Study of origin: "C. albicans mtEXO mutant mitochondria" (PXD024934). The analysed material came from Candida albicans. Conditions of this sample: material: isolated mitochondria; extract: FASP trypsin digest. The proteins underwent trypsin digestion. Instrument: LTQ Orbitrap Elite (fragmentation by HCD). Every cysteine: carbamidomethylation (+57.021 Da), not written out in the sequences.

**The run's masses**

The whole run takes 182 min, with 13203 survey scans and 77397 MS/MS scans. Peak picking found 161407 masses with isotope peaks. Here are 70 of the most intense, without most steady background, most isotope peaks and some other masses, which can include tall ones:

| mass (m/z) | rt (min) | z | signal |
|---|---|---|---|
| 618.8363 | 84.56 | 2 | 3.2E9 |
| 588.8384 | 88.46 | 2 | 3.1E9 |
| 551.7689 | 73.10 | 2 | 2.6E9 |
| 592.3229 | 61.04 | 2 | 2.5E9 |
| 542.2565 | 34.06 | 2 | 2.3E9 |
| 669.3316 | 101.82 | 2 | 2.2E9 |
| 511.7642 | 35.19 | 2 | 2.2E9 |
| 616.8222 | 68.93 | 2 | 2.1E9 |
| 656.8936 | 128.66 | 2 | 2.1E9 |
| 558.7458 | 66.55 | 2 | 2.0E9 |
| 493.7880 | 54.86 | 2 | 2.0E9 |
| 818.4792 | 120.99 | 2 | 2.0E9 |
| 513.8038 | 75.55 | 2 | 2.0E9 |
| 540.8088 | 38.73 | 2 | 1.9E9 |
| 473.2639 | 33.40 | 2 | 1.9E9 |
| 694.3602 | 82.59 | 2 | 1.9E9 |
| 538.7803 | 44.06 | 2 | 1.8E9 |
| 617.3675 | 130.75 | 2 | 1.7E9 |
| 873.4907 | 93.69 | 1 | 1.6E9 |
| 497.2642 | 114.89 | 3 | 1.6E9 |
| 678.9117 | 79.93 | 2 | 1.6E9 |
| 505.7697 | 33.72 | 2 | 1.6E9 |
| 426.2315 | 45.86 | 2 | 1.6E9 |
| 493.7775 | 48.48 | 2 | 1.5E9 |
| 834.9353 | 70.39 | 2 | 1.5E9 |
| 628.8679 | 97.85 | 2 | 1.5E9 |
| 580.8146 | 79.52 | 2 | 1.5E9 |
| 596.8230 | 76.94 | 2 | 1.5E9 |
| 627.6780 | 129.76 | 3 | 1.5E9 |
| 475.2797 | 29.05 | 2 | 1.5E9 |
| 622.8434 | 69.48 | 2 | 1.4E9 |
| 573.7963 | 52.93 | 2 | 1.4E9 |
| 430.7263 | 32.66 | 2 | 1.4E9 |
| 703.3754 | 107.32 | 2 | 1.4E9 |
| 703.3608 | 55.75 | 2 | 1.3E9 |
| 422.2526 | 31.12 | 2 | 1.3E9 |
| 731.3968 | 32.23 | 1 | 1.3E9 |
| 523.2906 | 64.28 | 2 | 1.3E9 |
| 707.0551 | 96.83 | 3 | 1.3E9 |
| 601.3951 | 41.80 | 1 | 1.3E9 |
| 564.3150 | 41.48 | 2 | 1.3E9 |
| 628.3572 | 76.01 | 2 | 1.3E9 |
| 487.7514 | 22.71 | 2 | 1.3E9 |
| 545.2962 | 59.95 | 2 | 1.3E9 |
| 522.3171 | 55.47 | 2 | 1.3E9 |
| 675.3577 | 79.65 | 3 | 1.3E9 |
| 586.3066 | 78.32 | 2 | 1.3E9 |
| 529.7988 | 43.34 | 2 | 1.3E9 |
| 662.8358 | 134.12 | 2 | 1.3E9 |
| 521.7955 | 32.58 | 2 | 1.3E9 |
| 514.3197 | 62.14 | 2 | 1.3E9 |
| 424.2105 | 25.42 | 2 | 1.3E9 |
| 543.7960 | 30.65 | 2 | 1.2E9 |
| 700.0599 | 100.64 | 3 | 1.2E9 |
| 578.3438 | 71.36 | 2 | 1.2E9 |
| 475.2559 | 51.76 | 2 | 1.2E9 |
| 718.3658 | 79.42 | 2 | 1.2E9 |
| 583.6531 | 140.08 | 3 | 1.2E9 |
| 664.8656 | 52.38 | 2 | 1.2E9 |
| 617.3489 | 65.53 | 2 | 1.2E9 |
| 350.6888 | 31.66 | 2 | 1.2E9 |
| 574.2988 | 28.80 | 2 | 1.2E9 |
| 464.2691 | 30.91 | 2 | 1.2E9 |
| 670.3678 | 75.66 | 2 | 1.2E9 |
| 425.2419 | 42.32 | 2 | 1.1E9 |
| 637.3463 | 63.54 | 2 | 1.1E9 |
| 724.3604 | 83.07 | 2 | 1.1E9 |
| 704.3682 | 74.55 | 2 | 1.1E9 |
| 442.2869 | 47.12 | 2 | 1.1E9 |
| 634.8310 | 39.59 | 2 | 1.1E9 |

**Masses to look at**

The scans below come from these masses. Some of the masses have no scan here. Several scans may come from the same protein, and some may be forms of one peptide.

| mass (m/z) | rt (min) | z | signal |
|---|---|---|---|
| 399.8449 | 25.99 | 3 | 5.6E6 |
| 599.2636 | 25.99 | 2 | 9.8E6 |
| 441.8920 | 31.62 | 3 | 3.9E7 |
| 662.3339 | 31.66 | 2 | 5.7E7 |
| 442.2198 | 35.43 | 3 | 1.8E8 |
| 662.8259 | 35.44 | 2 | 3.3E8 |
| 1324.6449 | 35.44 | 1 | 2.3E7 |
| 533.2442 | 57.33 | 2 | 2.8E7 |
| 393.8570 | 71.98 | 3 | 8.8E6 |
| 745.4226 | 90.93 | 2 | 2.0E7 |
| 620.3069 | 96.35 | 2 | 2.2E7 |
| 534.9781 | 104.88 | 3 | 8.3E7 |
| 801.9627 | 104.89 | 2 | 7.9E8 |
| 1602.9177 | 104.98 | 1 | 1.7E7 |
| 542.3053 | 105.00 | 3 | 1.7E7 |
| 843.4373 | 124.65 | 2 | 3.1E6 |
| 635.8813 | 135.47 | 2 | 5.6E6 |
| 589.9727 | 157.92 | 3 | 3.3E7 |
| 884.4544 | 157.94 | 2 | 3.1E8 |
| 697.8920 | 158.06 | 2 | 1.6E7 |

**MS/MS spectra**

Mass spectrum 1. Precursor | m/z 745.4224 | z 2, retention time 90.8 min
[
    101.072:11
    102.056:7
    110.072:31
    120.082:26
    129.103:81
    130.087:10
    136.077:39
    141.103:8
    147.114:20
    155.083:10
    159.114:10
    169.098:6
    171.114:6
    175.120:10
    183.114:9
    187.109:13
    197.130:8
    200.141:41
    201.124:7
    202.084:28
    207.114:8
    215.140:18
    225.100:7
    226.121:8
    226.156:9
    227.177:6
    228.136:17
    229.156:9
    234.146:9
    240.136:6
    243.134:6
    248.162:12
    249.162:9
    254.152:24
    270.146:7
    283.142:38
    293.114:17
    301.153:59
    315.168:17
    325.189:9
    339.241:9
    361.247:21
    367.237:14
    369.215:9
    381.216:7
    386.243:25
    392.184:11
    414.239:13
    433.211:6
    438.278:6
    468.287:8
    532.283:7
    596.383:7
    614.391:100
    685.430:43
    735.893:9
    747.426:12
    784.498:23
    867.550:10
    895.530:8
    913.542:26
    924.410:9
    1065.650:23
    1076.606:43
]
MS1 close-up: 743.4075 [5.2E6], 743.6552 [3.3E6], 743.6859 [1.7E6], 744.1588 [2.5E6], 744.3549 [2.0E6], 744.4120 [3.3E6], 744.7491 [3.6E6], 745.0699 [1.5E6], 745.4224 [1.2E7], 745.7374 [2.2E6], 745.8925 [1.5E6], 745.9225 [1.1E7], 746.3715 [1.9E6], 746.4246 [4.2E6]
First choice: VSNIYEVAPGVLTK
Confidence: secure
Ion assignments: 614.391 y6; 129.103 y1-H2O; 301.153 b3; 1076.606 y10; 685.430 y7; 200.141 internal NI-CO; 136.077 immonium Y; 283.142 b3-H2O; 202.084 internal SN; 913.542 y9; 386.243 a4; 254.152 internal PGV; 784.498 y8; 361.247 y3; 147.114 y1; 215.140 internal LT; 315.168 internal SNI; 293.114 internal YE; 228.136 internal NI; 367.237 internal PGVL; 187.109 b2; 414.239 b4; 248.162 y2; 392.184 internal YEV; 155.083 internal PG; 130.087 y1-NH3; 159.114 a2; 325.189 internal VAPG; 468.287 internal PGVLT; 197.130 internal LT-H2O; 226.121 internal APG; 895.530 y9-H2O; 596.383 y6-H2O; 102.056 immonium E; 169.098 b2-H2O; 171.114 internal VA

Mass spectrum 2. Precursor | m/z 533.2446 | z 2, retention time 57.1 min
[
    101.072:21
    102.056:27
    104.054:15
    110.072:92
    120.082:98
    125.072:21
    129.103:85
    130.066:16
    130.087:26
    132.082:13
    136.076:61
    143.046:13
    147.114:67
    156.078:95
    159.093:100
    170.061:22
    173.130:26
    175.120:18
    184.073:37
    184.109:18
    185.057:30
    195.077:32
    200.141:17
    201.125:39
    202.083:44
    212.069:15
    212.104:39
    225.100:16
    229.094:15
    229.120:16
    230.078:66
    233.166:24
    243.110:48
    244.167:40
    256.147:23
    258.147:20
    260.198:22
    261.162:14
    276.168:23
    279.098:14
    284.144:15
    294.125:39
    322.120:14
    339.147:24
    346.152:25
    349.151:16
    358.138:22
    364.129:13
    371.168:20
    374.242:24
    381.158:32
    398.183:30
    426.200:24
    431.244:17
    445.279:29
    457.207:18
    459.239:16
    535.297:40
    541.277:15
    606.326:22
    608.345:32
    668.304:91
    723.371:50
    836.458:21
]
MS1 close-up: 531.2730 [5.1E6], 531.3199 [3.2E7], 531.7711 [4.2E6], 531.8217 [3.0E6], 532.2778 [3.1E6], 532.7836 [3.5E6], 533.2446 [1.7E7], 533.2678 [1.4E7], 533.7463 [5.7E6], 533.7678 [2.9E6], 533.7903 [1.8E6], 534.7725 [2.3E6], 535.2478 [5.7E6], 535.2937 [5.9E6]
First choice: NPWPNVDSH
Confidence: secure
Ion assignments: 159.093 immonium W; 156.078 y1; 110.072 immonium H; 668.304 y6; 243.110 y2; 212.104 b2; 381.158 b3-NH3; 195.077 b2-NH3; 398.183 b3; 426.200 internal PNVD; 358.138 y3; 184.109 a2; 457.207 y4; 225.100 y2-H2O

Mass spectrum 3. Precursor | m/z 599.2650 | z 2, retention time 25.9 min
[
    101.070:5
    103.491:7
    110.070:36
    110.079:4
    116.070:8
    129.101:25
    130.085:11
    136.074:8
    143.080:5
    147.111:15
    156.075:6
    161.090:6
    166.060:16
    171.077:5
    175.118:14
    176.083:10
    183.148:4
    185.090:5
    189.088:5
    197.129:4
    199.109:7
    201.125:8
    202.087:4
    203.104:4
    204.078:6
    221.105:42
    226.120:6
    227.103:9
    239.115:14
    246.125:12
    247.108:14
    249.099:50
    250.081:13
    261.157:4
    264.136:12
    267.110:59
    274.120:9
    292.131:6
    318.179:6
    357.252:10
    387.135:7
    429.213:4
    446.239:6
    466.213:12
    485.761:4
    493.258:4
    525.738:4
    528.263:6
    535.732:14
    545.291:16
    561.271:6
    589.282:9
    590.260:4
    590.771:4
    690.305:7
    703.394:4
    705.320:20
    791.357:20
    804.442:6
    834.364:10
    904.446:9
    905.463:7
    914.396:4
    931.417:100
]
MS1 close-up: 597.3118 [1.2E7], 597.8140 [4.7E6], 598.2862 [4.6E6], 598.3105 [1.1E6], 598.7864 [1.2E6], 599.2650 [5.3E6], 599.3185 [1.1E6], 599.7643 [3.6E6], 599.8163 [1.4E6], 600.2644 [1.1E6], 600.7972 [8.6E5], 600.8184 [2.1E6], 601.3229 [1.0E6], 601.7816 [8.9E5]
First choice: EHPECPLCR
Confidence: secure
Ion assignments: 931.417 y7; 267.110 b2; 249.099 b2-H2O; 110.070 immonium H; 705.320 y5; 545.291 y4; 247.108 b4++; 175.118 y1; 239.115 a2; 466.213 y7++; 834.364 y6; 227.103 internal PE; 199.109 internal PE-CO; 387.135 internal PEC; 528.263 y4-NH3; 525.738 y8-H2O++; 914.396 y7-NH3; 590.260 p-H2O++

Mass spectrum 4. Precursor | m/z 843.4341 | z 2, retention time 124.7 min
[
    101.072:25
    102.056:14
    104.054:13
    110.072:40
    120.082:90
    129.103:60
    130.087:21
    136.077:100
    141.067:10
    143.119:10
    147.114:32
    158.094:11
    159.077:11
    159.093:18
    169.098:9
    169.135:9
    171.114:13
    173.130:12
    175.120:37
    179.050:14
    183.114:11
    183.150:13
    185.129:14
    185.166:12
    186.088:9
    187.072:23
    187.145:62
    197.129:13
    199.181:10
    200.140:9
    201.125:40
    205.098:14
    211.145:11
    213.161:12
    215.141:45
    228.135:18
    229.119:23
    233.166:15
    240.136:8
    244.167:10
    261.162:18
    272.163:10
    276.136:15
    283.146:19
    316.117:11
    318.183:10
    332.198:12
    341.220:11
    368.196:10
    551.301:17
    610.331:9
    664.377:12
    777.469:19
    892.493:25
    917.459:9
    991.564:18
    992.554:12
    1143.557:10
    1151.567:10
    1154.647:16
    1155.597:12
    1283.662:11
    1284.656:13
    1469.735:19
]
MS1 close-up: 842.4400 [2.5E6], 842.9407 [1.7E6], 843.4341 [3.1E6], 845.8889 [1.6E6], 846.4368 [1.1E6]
First choice: TLGEEYVDLIYVNR with an M+2 precursor
Confidence: probable
Ion assignments: 136.077 immonium Y; 187.145 a2; 215.141 b2; 175.120 y1; 892.493 y7; 777.469 y6; 1469.735 y12; 991.564 y8; 551.301 y4; 102.056 immonium E; 197.129 b2-H2O; 1284.656 y10 isotope; 664.377 y5; 158.094 y1-NH3; 316.117 internal GEE; 1283.662 y10; 272.163 b3; 244.167 a3

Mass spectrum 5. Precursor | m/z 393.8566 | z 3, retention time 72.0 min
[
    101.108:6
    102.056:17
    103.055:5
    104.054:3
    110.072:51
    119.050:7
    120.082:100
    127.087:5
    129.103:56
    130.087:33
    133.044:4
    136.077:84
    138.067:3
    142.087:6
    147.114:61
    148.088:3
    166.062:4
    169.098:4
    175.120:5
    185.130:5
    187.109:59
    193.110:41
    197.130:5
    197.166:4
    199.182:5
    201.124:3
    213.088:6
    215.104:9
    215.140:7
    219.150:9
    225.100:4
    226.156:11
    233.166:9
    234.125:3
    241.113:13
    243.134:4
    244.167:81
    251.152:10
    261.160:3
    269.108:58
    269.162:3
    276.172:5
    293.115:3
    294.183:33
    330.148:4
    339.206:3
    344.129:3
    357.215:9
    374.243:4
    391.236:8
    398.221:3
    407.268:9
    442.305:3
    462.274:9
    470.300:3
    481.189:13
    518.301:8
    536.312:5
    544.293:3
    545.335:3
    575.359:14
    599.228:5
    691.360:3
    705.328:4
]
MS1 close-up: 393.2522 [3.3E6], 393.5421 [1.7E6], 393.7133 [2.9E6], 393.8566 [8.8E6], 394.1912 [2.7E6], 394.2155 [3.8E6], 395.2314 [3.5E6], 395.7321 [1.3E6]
First choice: HMPDYELFK
Confidence: secure
Ion assignments: 120.082 immonium F; 136.077 immonium Y; 147.114 y1; 269.108 b2; 129.103 y1-H2O; 110.072 immonium H; 130.087 y1-NH3; 294.183 y2; 102.056 immonium E; 241.113 a2; 481.189 b4; 233.166 internal LF-CO; 407.268 y3; 518.301 y4-H2O; 215.140 internal EL-CO; 101.108 immonium K; 213.088 internal PD; 536.312 y4; 276.172 y2-H2O; 243.134 internal EL; 344.129 internal MPD; 293.115 internal YE; 261.160 internal LF; 104.054 immonium M

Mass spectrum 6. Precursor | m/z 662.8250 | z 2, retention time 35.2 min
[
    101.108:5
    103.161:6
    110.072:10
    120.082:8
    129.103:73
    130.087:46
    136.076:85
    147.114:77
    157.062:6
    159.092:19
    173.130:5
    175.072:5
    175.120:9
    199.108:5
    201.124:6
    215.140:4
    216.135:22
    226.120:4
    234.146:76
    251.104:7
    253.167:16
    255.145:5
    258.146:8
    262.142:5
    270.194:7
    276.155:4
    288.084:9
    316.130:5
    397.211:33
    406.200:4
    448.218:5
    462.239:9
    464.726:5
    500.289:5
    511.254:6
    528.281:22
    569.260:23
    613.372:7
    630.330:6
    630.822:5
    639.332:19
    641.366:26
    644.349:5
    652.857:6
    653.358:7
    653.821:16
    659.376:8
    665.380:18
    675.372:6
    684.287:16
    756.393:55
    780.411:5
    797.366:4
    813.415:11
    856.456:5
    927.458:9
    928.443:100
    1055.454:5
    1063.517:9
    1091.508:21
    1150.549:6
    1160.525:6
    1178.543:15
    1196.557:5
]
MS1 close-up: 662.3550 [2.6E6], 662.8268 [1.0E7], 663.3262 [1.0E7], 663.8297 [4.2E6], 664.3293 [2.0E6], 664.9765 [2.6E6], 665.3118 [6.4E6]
First choice: LREELN[Deamidated]GDYSK
Confidence: secure
Ion assignments: 928.443 b8; 136.076 immonium Y; 147.114 y1; 234.146 y2; 129.103 y1-H2O; 756.393 b6; 130.087 y1-NH3; 397.211 y3; 641.366 b5; 569.260 y5; 216.135 y2-H2O; 528.281 b4; 1091.508 b9; 684.287 y6; 253.167 b2-NH3; 653.821 p-H2O++; 1178.543 b10; 813.415 b7; 1063.517 a9; 288.084 internal N[Deamidated]GD; 270.194 b2; 251.104 internal YS; 613.372 a5; 1160.525 b10-H2O; 1150.549 a10; 511.254 b4-NH3; 101.108 immonium K; 1055.454 y9; 464.726 b8++; 500.289 a4; 797.366 y7

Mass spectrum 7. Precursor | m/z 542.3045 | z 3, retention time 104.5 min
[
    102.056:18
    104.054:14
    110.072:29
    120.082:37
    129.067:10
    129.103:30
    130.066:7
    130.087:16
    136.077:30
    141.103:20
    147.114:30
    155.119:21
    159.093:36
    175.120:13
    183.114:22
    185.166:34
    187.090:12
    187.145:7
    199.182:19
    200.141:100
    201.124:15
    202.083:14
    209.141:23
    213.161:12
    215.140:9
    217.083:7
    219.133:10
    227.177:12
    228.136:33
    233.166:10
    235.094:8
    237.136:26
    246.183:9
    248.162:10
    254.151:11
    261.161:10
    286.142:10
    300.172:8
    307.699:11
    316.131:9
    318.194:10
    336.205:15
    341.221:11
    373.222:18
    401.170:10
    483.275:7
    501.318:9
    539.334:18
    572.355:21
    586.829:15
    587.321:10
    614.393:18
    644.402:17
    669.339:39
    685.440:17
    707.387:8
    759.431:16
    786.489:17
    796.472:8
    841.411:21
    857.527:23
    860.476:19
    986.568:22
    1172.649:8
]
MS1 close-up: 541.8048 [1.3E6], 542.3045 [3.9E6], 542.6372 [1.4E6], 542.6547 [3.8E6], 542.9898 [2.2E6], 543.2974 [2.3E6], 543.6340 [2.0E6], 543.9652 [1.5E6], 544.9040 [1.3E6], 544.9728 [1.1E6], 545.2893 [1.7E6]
First choice: LVSNIYEVAPGVLTK, carrying a sodium ion in place of a proton (+21.982 Da) at an undetermined site
Confidence: uncertain
Ion assignments: 185.166 a2; 136.077 immonium Y; 147.114 y1; 129.103 y1-H2O; 841.411 b7; 614.393 y6; 130.087 y1-NH3; 213.161 b2; 307.699 y6++; 248.162 y2

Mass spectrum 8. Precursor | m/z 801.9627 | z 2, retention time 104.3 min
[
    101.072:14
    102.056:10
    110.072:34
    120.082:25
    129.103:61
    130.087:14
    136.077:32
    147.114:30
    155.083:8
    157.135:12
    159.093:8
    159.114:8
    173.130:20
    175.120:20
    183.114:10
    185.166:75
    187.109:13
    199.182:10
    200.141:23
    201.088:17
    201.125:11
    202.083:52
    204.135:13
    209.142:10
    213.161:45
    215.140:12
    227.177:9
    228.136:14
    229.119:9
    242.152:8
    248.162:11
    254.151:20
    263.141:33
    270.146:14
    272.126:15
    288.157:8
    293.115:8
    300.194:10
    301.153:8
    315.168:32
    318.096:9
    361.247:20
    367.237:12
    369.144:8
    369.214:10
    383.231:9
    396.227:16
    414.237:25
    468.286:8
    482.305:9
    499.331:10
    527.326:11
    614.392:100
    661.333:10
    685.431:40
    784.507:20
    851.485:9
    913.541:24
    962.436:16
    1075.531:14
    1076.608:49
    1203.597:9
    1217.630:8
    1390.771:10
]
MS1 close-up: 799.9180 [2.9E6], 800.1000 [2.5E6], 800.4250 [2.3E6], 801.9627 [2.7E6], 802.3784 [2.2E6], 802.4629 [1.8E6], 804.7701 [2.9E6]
Compared with scan 1, the neutral mass is about 113.08 Da heavier. Shared peaks include scan 1's y1, y2, y3, y6, y7, y9 and y10. Shifted by that mass: scan 1's b2 to 300.194 (b3 here), b3 to 414.237 (b4 here), b4 to 527.326 (b5 here).
First choice: LVSNIYEVAPGVLTK
Confidence: secure
Ion assignments: 614.392 y6; 185.166 a2; 129.103 y1-H2O; 202.083 internal SN; 1076.608 y10; 213.161 b2; 685.431 y7; 136.077 immonium Y; 315.168 internal SNI; 147.114 y1; 414.237 b4; 913.541 y9; 200.141 internal NI-CO; 254.151 internal PGV; 361.247 y3; 396.227 b4-H2O; 130.087 y1-NH3; 228.136 internal NI; 187.109 internal VS; 215.140 internal LT; 367.237 internal PGVL; 248.162 y2; 527.326 b5; 201.125 internal EV-CO; 102.056 immonium E; 300.194 b3; 499.331 y5-H2O; 1390.771 y13; 229.119 internal EV; 155.083 internal PG; 301.153 internal VSN; 293.115 internal YE; 468.286 internal PGVLT; 159.114 internal VS-CO

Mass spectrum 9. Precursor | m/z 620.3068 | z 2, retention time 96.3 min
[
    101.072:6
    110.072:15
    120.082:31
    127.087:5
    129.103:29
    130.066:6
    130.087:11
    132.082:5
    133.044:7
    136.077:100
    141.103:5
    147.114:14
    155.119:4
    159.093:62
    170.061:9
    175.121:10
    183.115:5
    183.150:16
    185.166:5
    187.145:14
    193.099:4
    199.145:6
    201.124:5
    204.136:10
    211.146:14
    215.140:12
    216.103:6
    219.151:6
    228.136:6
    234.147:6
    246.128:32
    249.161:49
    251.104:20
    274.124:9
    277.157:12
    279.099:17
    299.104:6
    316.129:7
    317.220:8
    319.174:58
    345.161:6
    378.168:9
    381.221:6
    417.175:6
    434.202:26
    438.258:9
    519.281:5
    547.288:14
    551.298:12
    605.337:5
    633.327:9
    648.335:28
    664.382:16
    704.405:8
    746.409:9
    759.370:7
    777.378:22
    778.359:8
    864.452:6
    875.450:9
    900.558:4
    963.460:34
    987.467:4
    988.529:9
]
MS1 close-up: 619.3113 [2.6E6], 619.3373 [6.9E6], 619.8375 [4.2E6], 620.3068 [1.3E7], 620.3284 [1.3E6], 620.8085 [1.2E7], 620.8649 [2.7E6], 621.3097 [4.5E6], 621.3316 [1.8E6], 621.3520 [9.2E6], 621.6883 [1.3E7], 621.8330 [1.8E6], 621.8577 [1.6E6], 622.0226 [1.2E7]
First choice: YLWETLN[Deamidated]SGR
Confidence: secure
Ion assignments: 136.077 immonium Y; 159.093 immonium W; 319.174 y3; 249.161 a2; 963.460 y8; 648.335 y6; 434.202 y4; 777.378 y7; 547.288 y5; 187.145 internal TL-CO; 277.157 b2; 215.140 internal TL; 175.121 y1; 759.370 y7-H2O; 316.129 internal WE; 417.175 y4-NH3

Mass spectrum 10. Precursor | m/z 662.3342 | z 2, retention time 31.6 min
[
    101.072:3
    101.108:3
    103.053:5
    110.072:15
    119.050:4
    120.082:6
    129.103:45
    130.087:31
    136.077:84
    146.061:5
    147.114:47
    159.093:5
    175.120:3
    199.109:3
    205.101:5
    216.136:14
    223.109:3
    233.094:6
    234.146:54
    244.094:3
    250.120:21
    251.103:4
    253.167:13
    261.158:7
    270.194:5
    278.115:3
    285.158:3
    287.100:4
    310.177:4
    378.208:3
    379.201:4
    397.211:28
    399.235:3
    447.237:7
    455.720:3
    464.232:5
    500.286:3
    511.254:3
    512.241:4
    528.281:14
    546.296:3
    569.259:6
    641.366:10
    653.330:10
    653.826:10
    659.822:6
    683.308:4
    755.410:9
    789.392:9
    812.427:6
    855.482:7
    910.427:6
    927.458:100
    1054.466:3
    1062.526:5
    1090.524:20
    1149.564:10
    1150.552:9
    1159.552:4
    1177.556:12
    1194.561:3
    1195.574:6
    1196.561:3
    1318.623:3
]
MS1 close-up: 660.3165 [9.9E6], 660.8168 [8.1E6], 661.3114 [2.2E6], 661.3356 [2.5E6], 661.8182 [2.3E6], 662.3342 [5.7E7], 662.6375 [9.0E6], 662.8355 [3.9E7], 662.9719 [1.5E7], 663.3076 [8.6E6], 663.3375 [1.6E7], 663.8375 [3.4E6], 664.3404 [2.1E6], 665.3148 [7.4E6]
Compared with scan 6, this peptide measures about 0.98 Da lighter. Recurring here: scan 6's b2, b4, b5, y1, y2, y3 and y5. Moved by the same mass, divided by the ion's charge: that scan's b6 to 755.410, b7 to 812.427, b8 to 927.458, b8++ to 464.232, b9 to 1090.524.
First choice: LREELNGDYSK
Confidence: secure
Ion assignments: 927.458 b8; 136.077 immonium Y; 234.146 y2; 147.114 y1; 129.103 y1-H2O; 130.087 y1-NH3; 397.211 y3; 1090.524 b9; 528.281 b4; 216.136 y2-H2O; 253.167 b2-NH3; 1177.556 b10; 653.826 p-NH3++; 653.330 p-H2O++; 1149.564 a10; 641.366 b5; 755.410 b6; 812.427 b7; 910.427 b8-NH3; 569.259 y5; 233.094 internal YS-H2O; 1062.526 a9; 464.232 b8++; 270.194 b2; 512.241 y4; 1159.552 b10-H2O; 683.308 y6; 287.100 internal NGD; 379.201 y3-H2O; 251.103 internal YS; 378.208 b6++; 1054.466 y9; 511.254 b4-NH3; 101.108 immonium K; 455.720 b8-NH3++; 285.158 internal LNG; 223.109 internal YS-CO; 399.235 b3; 500.286 a4

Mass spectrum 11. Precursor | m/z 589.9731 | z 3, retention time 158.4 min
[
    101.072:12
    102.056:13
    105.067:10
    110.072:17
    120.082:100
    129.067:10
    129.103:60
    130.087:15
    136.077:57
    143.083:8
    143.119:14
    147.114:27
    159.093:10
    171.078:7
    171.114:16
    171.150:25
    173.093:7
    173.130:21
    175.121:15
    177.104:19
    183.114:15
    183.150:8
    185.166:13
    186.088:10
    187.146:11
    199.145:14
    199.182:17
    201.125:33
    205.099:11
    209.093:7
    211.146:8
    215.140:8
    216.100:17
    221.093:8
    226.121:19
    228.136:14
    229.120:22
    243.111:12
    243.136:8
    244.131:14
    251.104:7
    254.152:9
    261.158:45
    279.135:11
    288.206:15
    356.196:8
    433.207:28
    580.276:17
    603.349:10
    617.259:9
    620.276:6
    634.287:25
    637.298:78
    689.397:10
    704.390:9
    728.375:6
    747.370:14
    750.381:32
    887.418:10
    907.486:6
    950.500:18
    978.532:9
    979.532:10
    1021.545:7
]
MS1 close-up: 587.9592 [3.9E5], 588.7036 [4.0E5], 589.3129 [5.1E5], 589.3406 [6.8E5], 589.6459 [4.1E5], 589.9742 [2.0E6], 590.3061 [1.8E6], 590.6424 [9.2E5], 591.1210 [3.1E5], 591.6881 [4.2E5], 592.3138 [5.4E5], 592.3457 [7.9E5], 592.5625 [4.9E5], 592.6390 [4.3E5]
First choice: LDYGANLASLLGFGDNK
Confidence: secure
Ion assignments: 120.082 immonium F; 637.298 y6; 129.103 y1-H2O; 136.077 immonium Y; 261.158 y2; 201.125 a2; 750.381 y7; 433.207 y4; 147.114 y1; 634.287 b6; 229.120 b2; 177.104 internal GF-CO; 950.500 y9; 580.276 y5; 171.114 internal LG; 130.087 y1-NH3; 244.131 y2-NH3; 228.136 internal NL; 143.119 internal LG-CO; 747.370 b7; 243.111 internal GAN; 101.072 internal GA-CO; 205.099 internal GF; 186.088 internal AN; 129.067 internal GA; 617.259 b6-NH3; 221.093 internal YG; 356.196 internal GANL; 1021.545 y10; 620.276 y6-NH3

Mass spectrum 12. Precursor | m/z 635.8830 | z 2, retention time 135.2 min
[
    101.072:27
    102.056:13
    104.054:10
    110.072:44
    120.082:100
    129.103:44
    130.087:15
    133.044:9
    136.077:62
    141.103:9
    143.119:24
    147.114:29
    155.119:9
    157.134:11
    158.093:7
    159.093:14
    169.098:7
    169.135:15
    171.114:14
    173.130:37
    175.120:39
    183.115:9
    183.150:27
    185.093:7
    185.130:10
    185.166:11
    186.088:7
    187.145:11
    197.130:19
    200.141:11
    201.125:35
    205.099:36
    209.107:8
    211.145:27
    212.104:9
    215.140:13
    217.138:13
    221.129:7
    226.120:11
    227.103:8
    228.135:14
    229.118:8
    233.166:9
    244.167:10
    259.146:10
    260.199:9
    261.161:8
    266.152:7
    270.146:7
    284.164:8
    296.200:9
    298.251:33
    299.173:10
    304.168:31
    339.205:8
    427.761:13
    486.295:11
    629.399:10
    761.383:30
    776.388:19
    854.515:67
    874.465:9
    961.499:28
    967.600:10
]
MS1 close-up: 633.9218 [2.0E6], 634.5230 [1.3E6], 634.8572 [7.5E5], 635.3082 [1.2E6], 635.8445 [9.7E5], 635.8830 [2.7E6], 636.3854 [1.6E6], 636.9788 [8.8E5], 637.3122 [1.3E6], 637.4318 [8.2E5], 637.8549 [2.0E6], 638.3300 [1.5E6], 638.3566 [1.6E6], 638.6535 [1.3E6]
First choice: FGVLPQLILDR
Confidence: secure
Ion assignments: 120.082 immonium F; 854.515 y7; 175.120 y1; 205.099 b2; 304.168 b3; 101.072 immonium Q; 427.761 y7++; 967.600 y8; 629.399 y5; 339.205 internal LPQ; 158.093 y1-NH3

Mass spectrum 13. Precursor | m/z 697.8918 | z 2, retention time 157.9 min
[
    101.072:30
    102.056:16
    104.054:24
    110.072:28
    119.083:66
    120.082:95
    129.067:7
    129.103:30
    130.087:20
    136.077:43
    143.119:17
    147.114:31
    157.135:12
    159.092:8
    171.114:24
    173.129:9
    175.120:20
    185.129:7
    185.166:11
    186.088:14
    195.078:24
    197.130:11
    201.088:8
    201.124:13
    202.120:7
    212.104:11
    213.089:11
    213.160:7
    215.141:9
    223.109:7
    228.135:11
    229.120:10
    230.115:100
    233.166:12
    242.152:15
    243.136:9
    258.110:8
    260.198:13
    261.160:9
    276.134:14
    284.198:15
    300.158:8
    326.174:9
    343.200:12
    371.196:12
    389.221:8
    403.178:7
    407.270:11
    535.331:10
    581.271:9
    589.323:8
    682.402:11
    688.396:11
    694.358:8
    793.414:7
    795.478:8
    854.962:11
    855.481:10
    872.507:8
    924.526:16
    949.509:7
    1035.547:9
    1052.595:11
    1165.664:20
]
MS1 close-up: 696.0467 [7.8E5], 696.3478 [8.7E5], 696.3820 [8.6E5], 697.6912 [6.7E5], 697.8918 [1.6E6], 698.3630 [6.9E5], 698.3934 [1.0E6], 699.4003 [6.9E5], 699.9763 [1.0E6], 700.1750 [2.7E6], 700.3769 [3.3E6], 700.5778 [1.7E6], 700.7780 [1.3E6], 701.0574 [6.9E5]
First choice: TQLQELFQFLK
Confidence: secure
Ion assignments: 230.115 b2; 120.082 immonium F; 147.114 y1; 101.072 immonium Q; 129.103 y1-H2O; 130.087 y1-NH3; 1165.664 y9; 924.526 y7; 102.056 immonium E; 260.198 y2; 343.200 b3; 371.196 internal LQE; 212.104 b2-H2O; 682.402 y5; 407.270 y3; 213.089 b2-NH3; 1052.595 y8; 535.331 y4; 1035.547 y8-NH3; 326.174 b3-NH3; 795.478 y6; 389.221 internal LFQ; 202.120 a2

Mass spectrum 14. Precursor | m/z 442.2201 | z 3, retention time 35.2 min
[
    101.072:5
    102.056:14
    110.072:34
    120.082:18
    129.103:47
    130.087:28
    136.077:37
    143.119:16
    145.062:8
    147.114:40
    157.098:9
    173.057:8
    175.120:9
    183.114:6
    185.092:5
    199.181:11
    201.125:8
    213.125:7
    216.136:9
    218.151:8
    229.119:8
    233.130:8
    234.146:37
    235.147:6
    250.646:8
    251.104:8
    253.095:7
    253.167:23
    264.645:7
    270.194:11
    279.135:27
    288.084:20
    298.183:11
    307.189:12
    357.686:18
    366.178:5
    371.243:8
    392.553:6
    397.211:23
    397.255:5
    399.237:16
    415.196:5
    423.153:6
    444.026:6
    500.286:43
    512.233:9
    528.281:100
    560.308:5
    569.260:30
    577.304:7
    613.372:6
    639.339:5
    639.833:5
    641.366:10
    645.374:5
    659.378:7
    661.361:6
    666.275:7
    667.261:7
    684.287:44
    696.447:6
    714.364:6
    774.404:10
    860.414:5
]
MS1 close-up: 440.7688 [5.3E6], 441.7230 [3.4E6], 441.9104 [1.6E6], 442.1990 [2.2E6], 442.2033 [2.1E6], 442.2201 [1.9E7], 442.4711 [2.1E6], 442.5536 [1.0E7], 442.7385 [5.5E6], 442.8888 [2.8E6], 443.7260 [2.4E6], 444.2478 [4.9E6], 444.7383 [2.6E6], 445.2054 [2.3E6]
Same neutral mass as scan 6, at another charge and at about the same time. Shared peaks include scan 6's b2, b4, b5, y1, y2, y3, y5 and y6.
First choice: LREELN[Deamidated]GDYSK
Confidence: secure
Ion assignments: 528.281 b4; 129.103 y1-H2O; 684.287 y6; 500.286 a4; 147.114 y1; 136.077 immonium Y; 234.146 y2; 569.260 y5; 130.087 y1-NH3; 253.167 b2-NH3; 397.211 y3; 288.084 internal N[Deamidated]GD; 399.237 b3; 102.056 immonium E; 270.194 b2; 641.366 b5; 216.136 y2-H2O; 512.233 y4; 229.119 internal LN[Deamidated]; 251.104 internal YS; 173.057 internal N[Deamidated]G; 371.243 a3; 145.062 internal N[Deamidated]G-CO; 201.125 internal LN[Deamidated]-CO; 666.275 y6-H2O; 264.645 b4++; 667.261 y6-NH3; 613.372 a5; 423.153 internal GDYS; 415.196 internal REE

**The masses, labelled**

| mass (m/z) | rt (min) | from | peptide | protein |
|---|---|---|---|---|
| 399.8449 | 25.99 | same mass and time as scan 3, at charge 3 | EHPECPLCR | RING-type E3 ubiquitin transferase (A0A1D8PL05) |
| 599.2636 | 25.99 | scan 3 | EHPECPLCR | RING-type E3 ubiquitin transferase (A0A1D8PL05) |
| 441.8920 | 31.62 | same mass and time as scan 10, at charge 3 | LREELNGDYSK | CIT1 |
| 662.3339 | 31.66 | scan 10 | LREELNGDYSK | CIT1 |
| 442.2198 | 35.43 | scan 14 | LREELN[Deamidated]GDYSK | CIT1 |
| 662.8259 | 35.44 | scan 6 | LREELN[Deamidated]GDYSK | CIT1 |
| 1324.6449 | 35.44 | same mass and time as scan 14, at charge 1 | LREELN[Deamidated]GDYSK | CIT1 |
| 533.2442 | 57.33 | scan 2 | NPWPNVDSH | CIT1 |
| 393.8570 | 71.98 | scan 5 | HMPDYELFK | CIT1 |
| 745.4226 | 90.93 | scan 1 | VSNIYEVAPGVLTK | CIT1 |
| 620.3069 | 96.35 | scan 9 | YLWETLN[Deamidated]SGR | CIT1 |
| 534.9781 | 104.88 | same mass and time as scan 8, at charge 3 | LVSNIYEVAPGVLTK | CIT1 |
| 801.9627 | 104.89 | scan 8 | LVSNIYEVAPGVLTK | CIT1 |
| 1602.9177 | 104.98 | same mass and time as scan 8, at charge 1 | LVSNIYEVAPGVLTK | CIT1 |
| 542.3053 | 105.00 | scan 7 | LVSNIYEVAPGVLTK with a sodium ion in place of a proton (+21.982 Da); the site is not settled (only a guess) | CIT1, if the peptide is right |
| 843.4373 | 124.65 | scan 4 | TLGEEYVDLIYVNR with an M+2 precursor | RING-type E3 ubiquitin transferase (A0A1D8PL05) |
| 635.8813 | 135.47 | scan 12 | FGVLPQLILDR | CIT1 |
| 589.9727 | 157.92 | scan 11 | LDYGANLASLLGFGDNK | CIT1 |
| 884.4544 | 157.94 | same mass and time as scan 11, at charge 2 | LDYGANLASLLGFGDNK | CIT1 |
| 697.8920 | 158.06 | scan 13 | TQLQELFQFLK | RING-type E3 ubiquitin transferase (A0A1D8PL05) |

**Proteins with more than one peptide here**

- Scans 1, 2, 5, 6, 8, 9, 10, 11, 12 and 14: 8 peptides of Citrate synthase (CIT1, A0A1D8PSH3). These scans cover residues 233-249, 315-325, 331-340, 367-390, 396-404 and 430-440 of its 467 residues. Scan 7 may belong here too.
- Scans 3, 4 and 13: 3 peptides of RING-type E3 ubiquitin transferase (CAALFM_C400320CA, A0A1D8PL05). These scans cover residues 29-39, 70-83 and 282-290 of its 302 residues.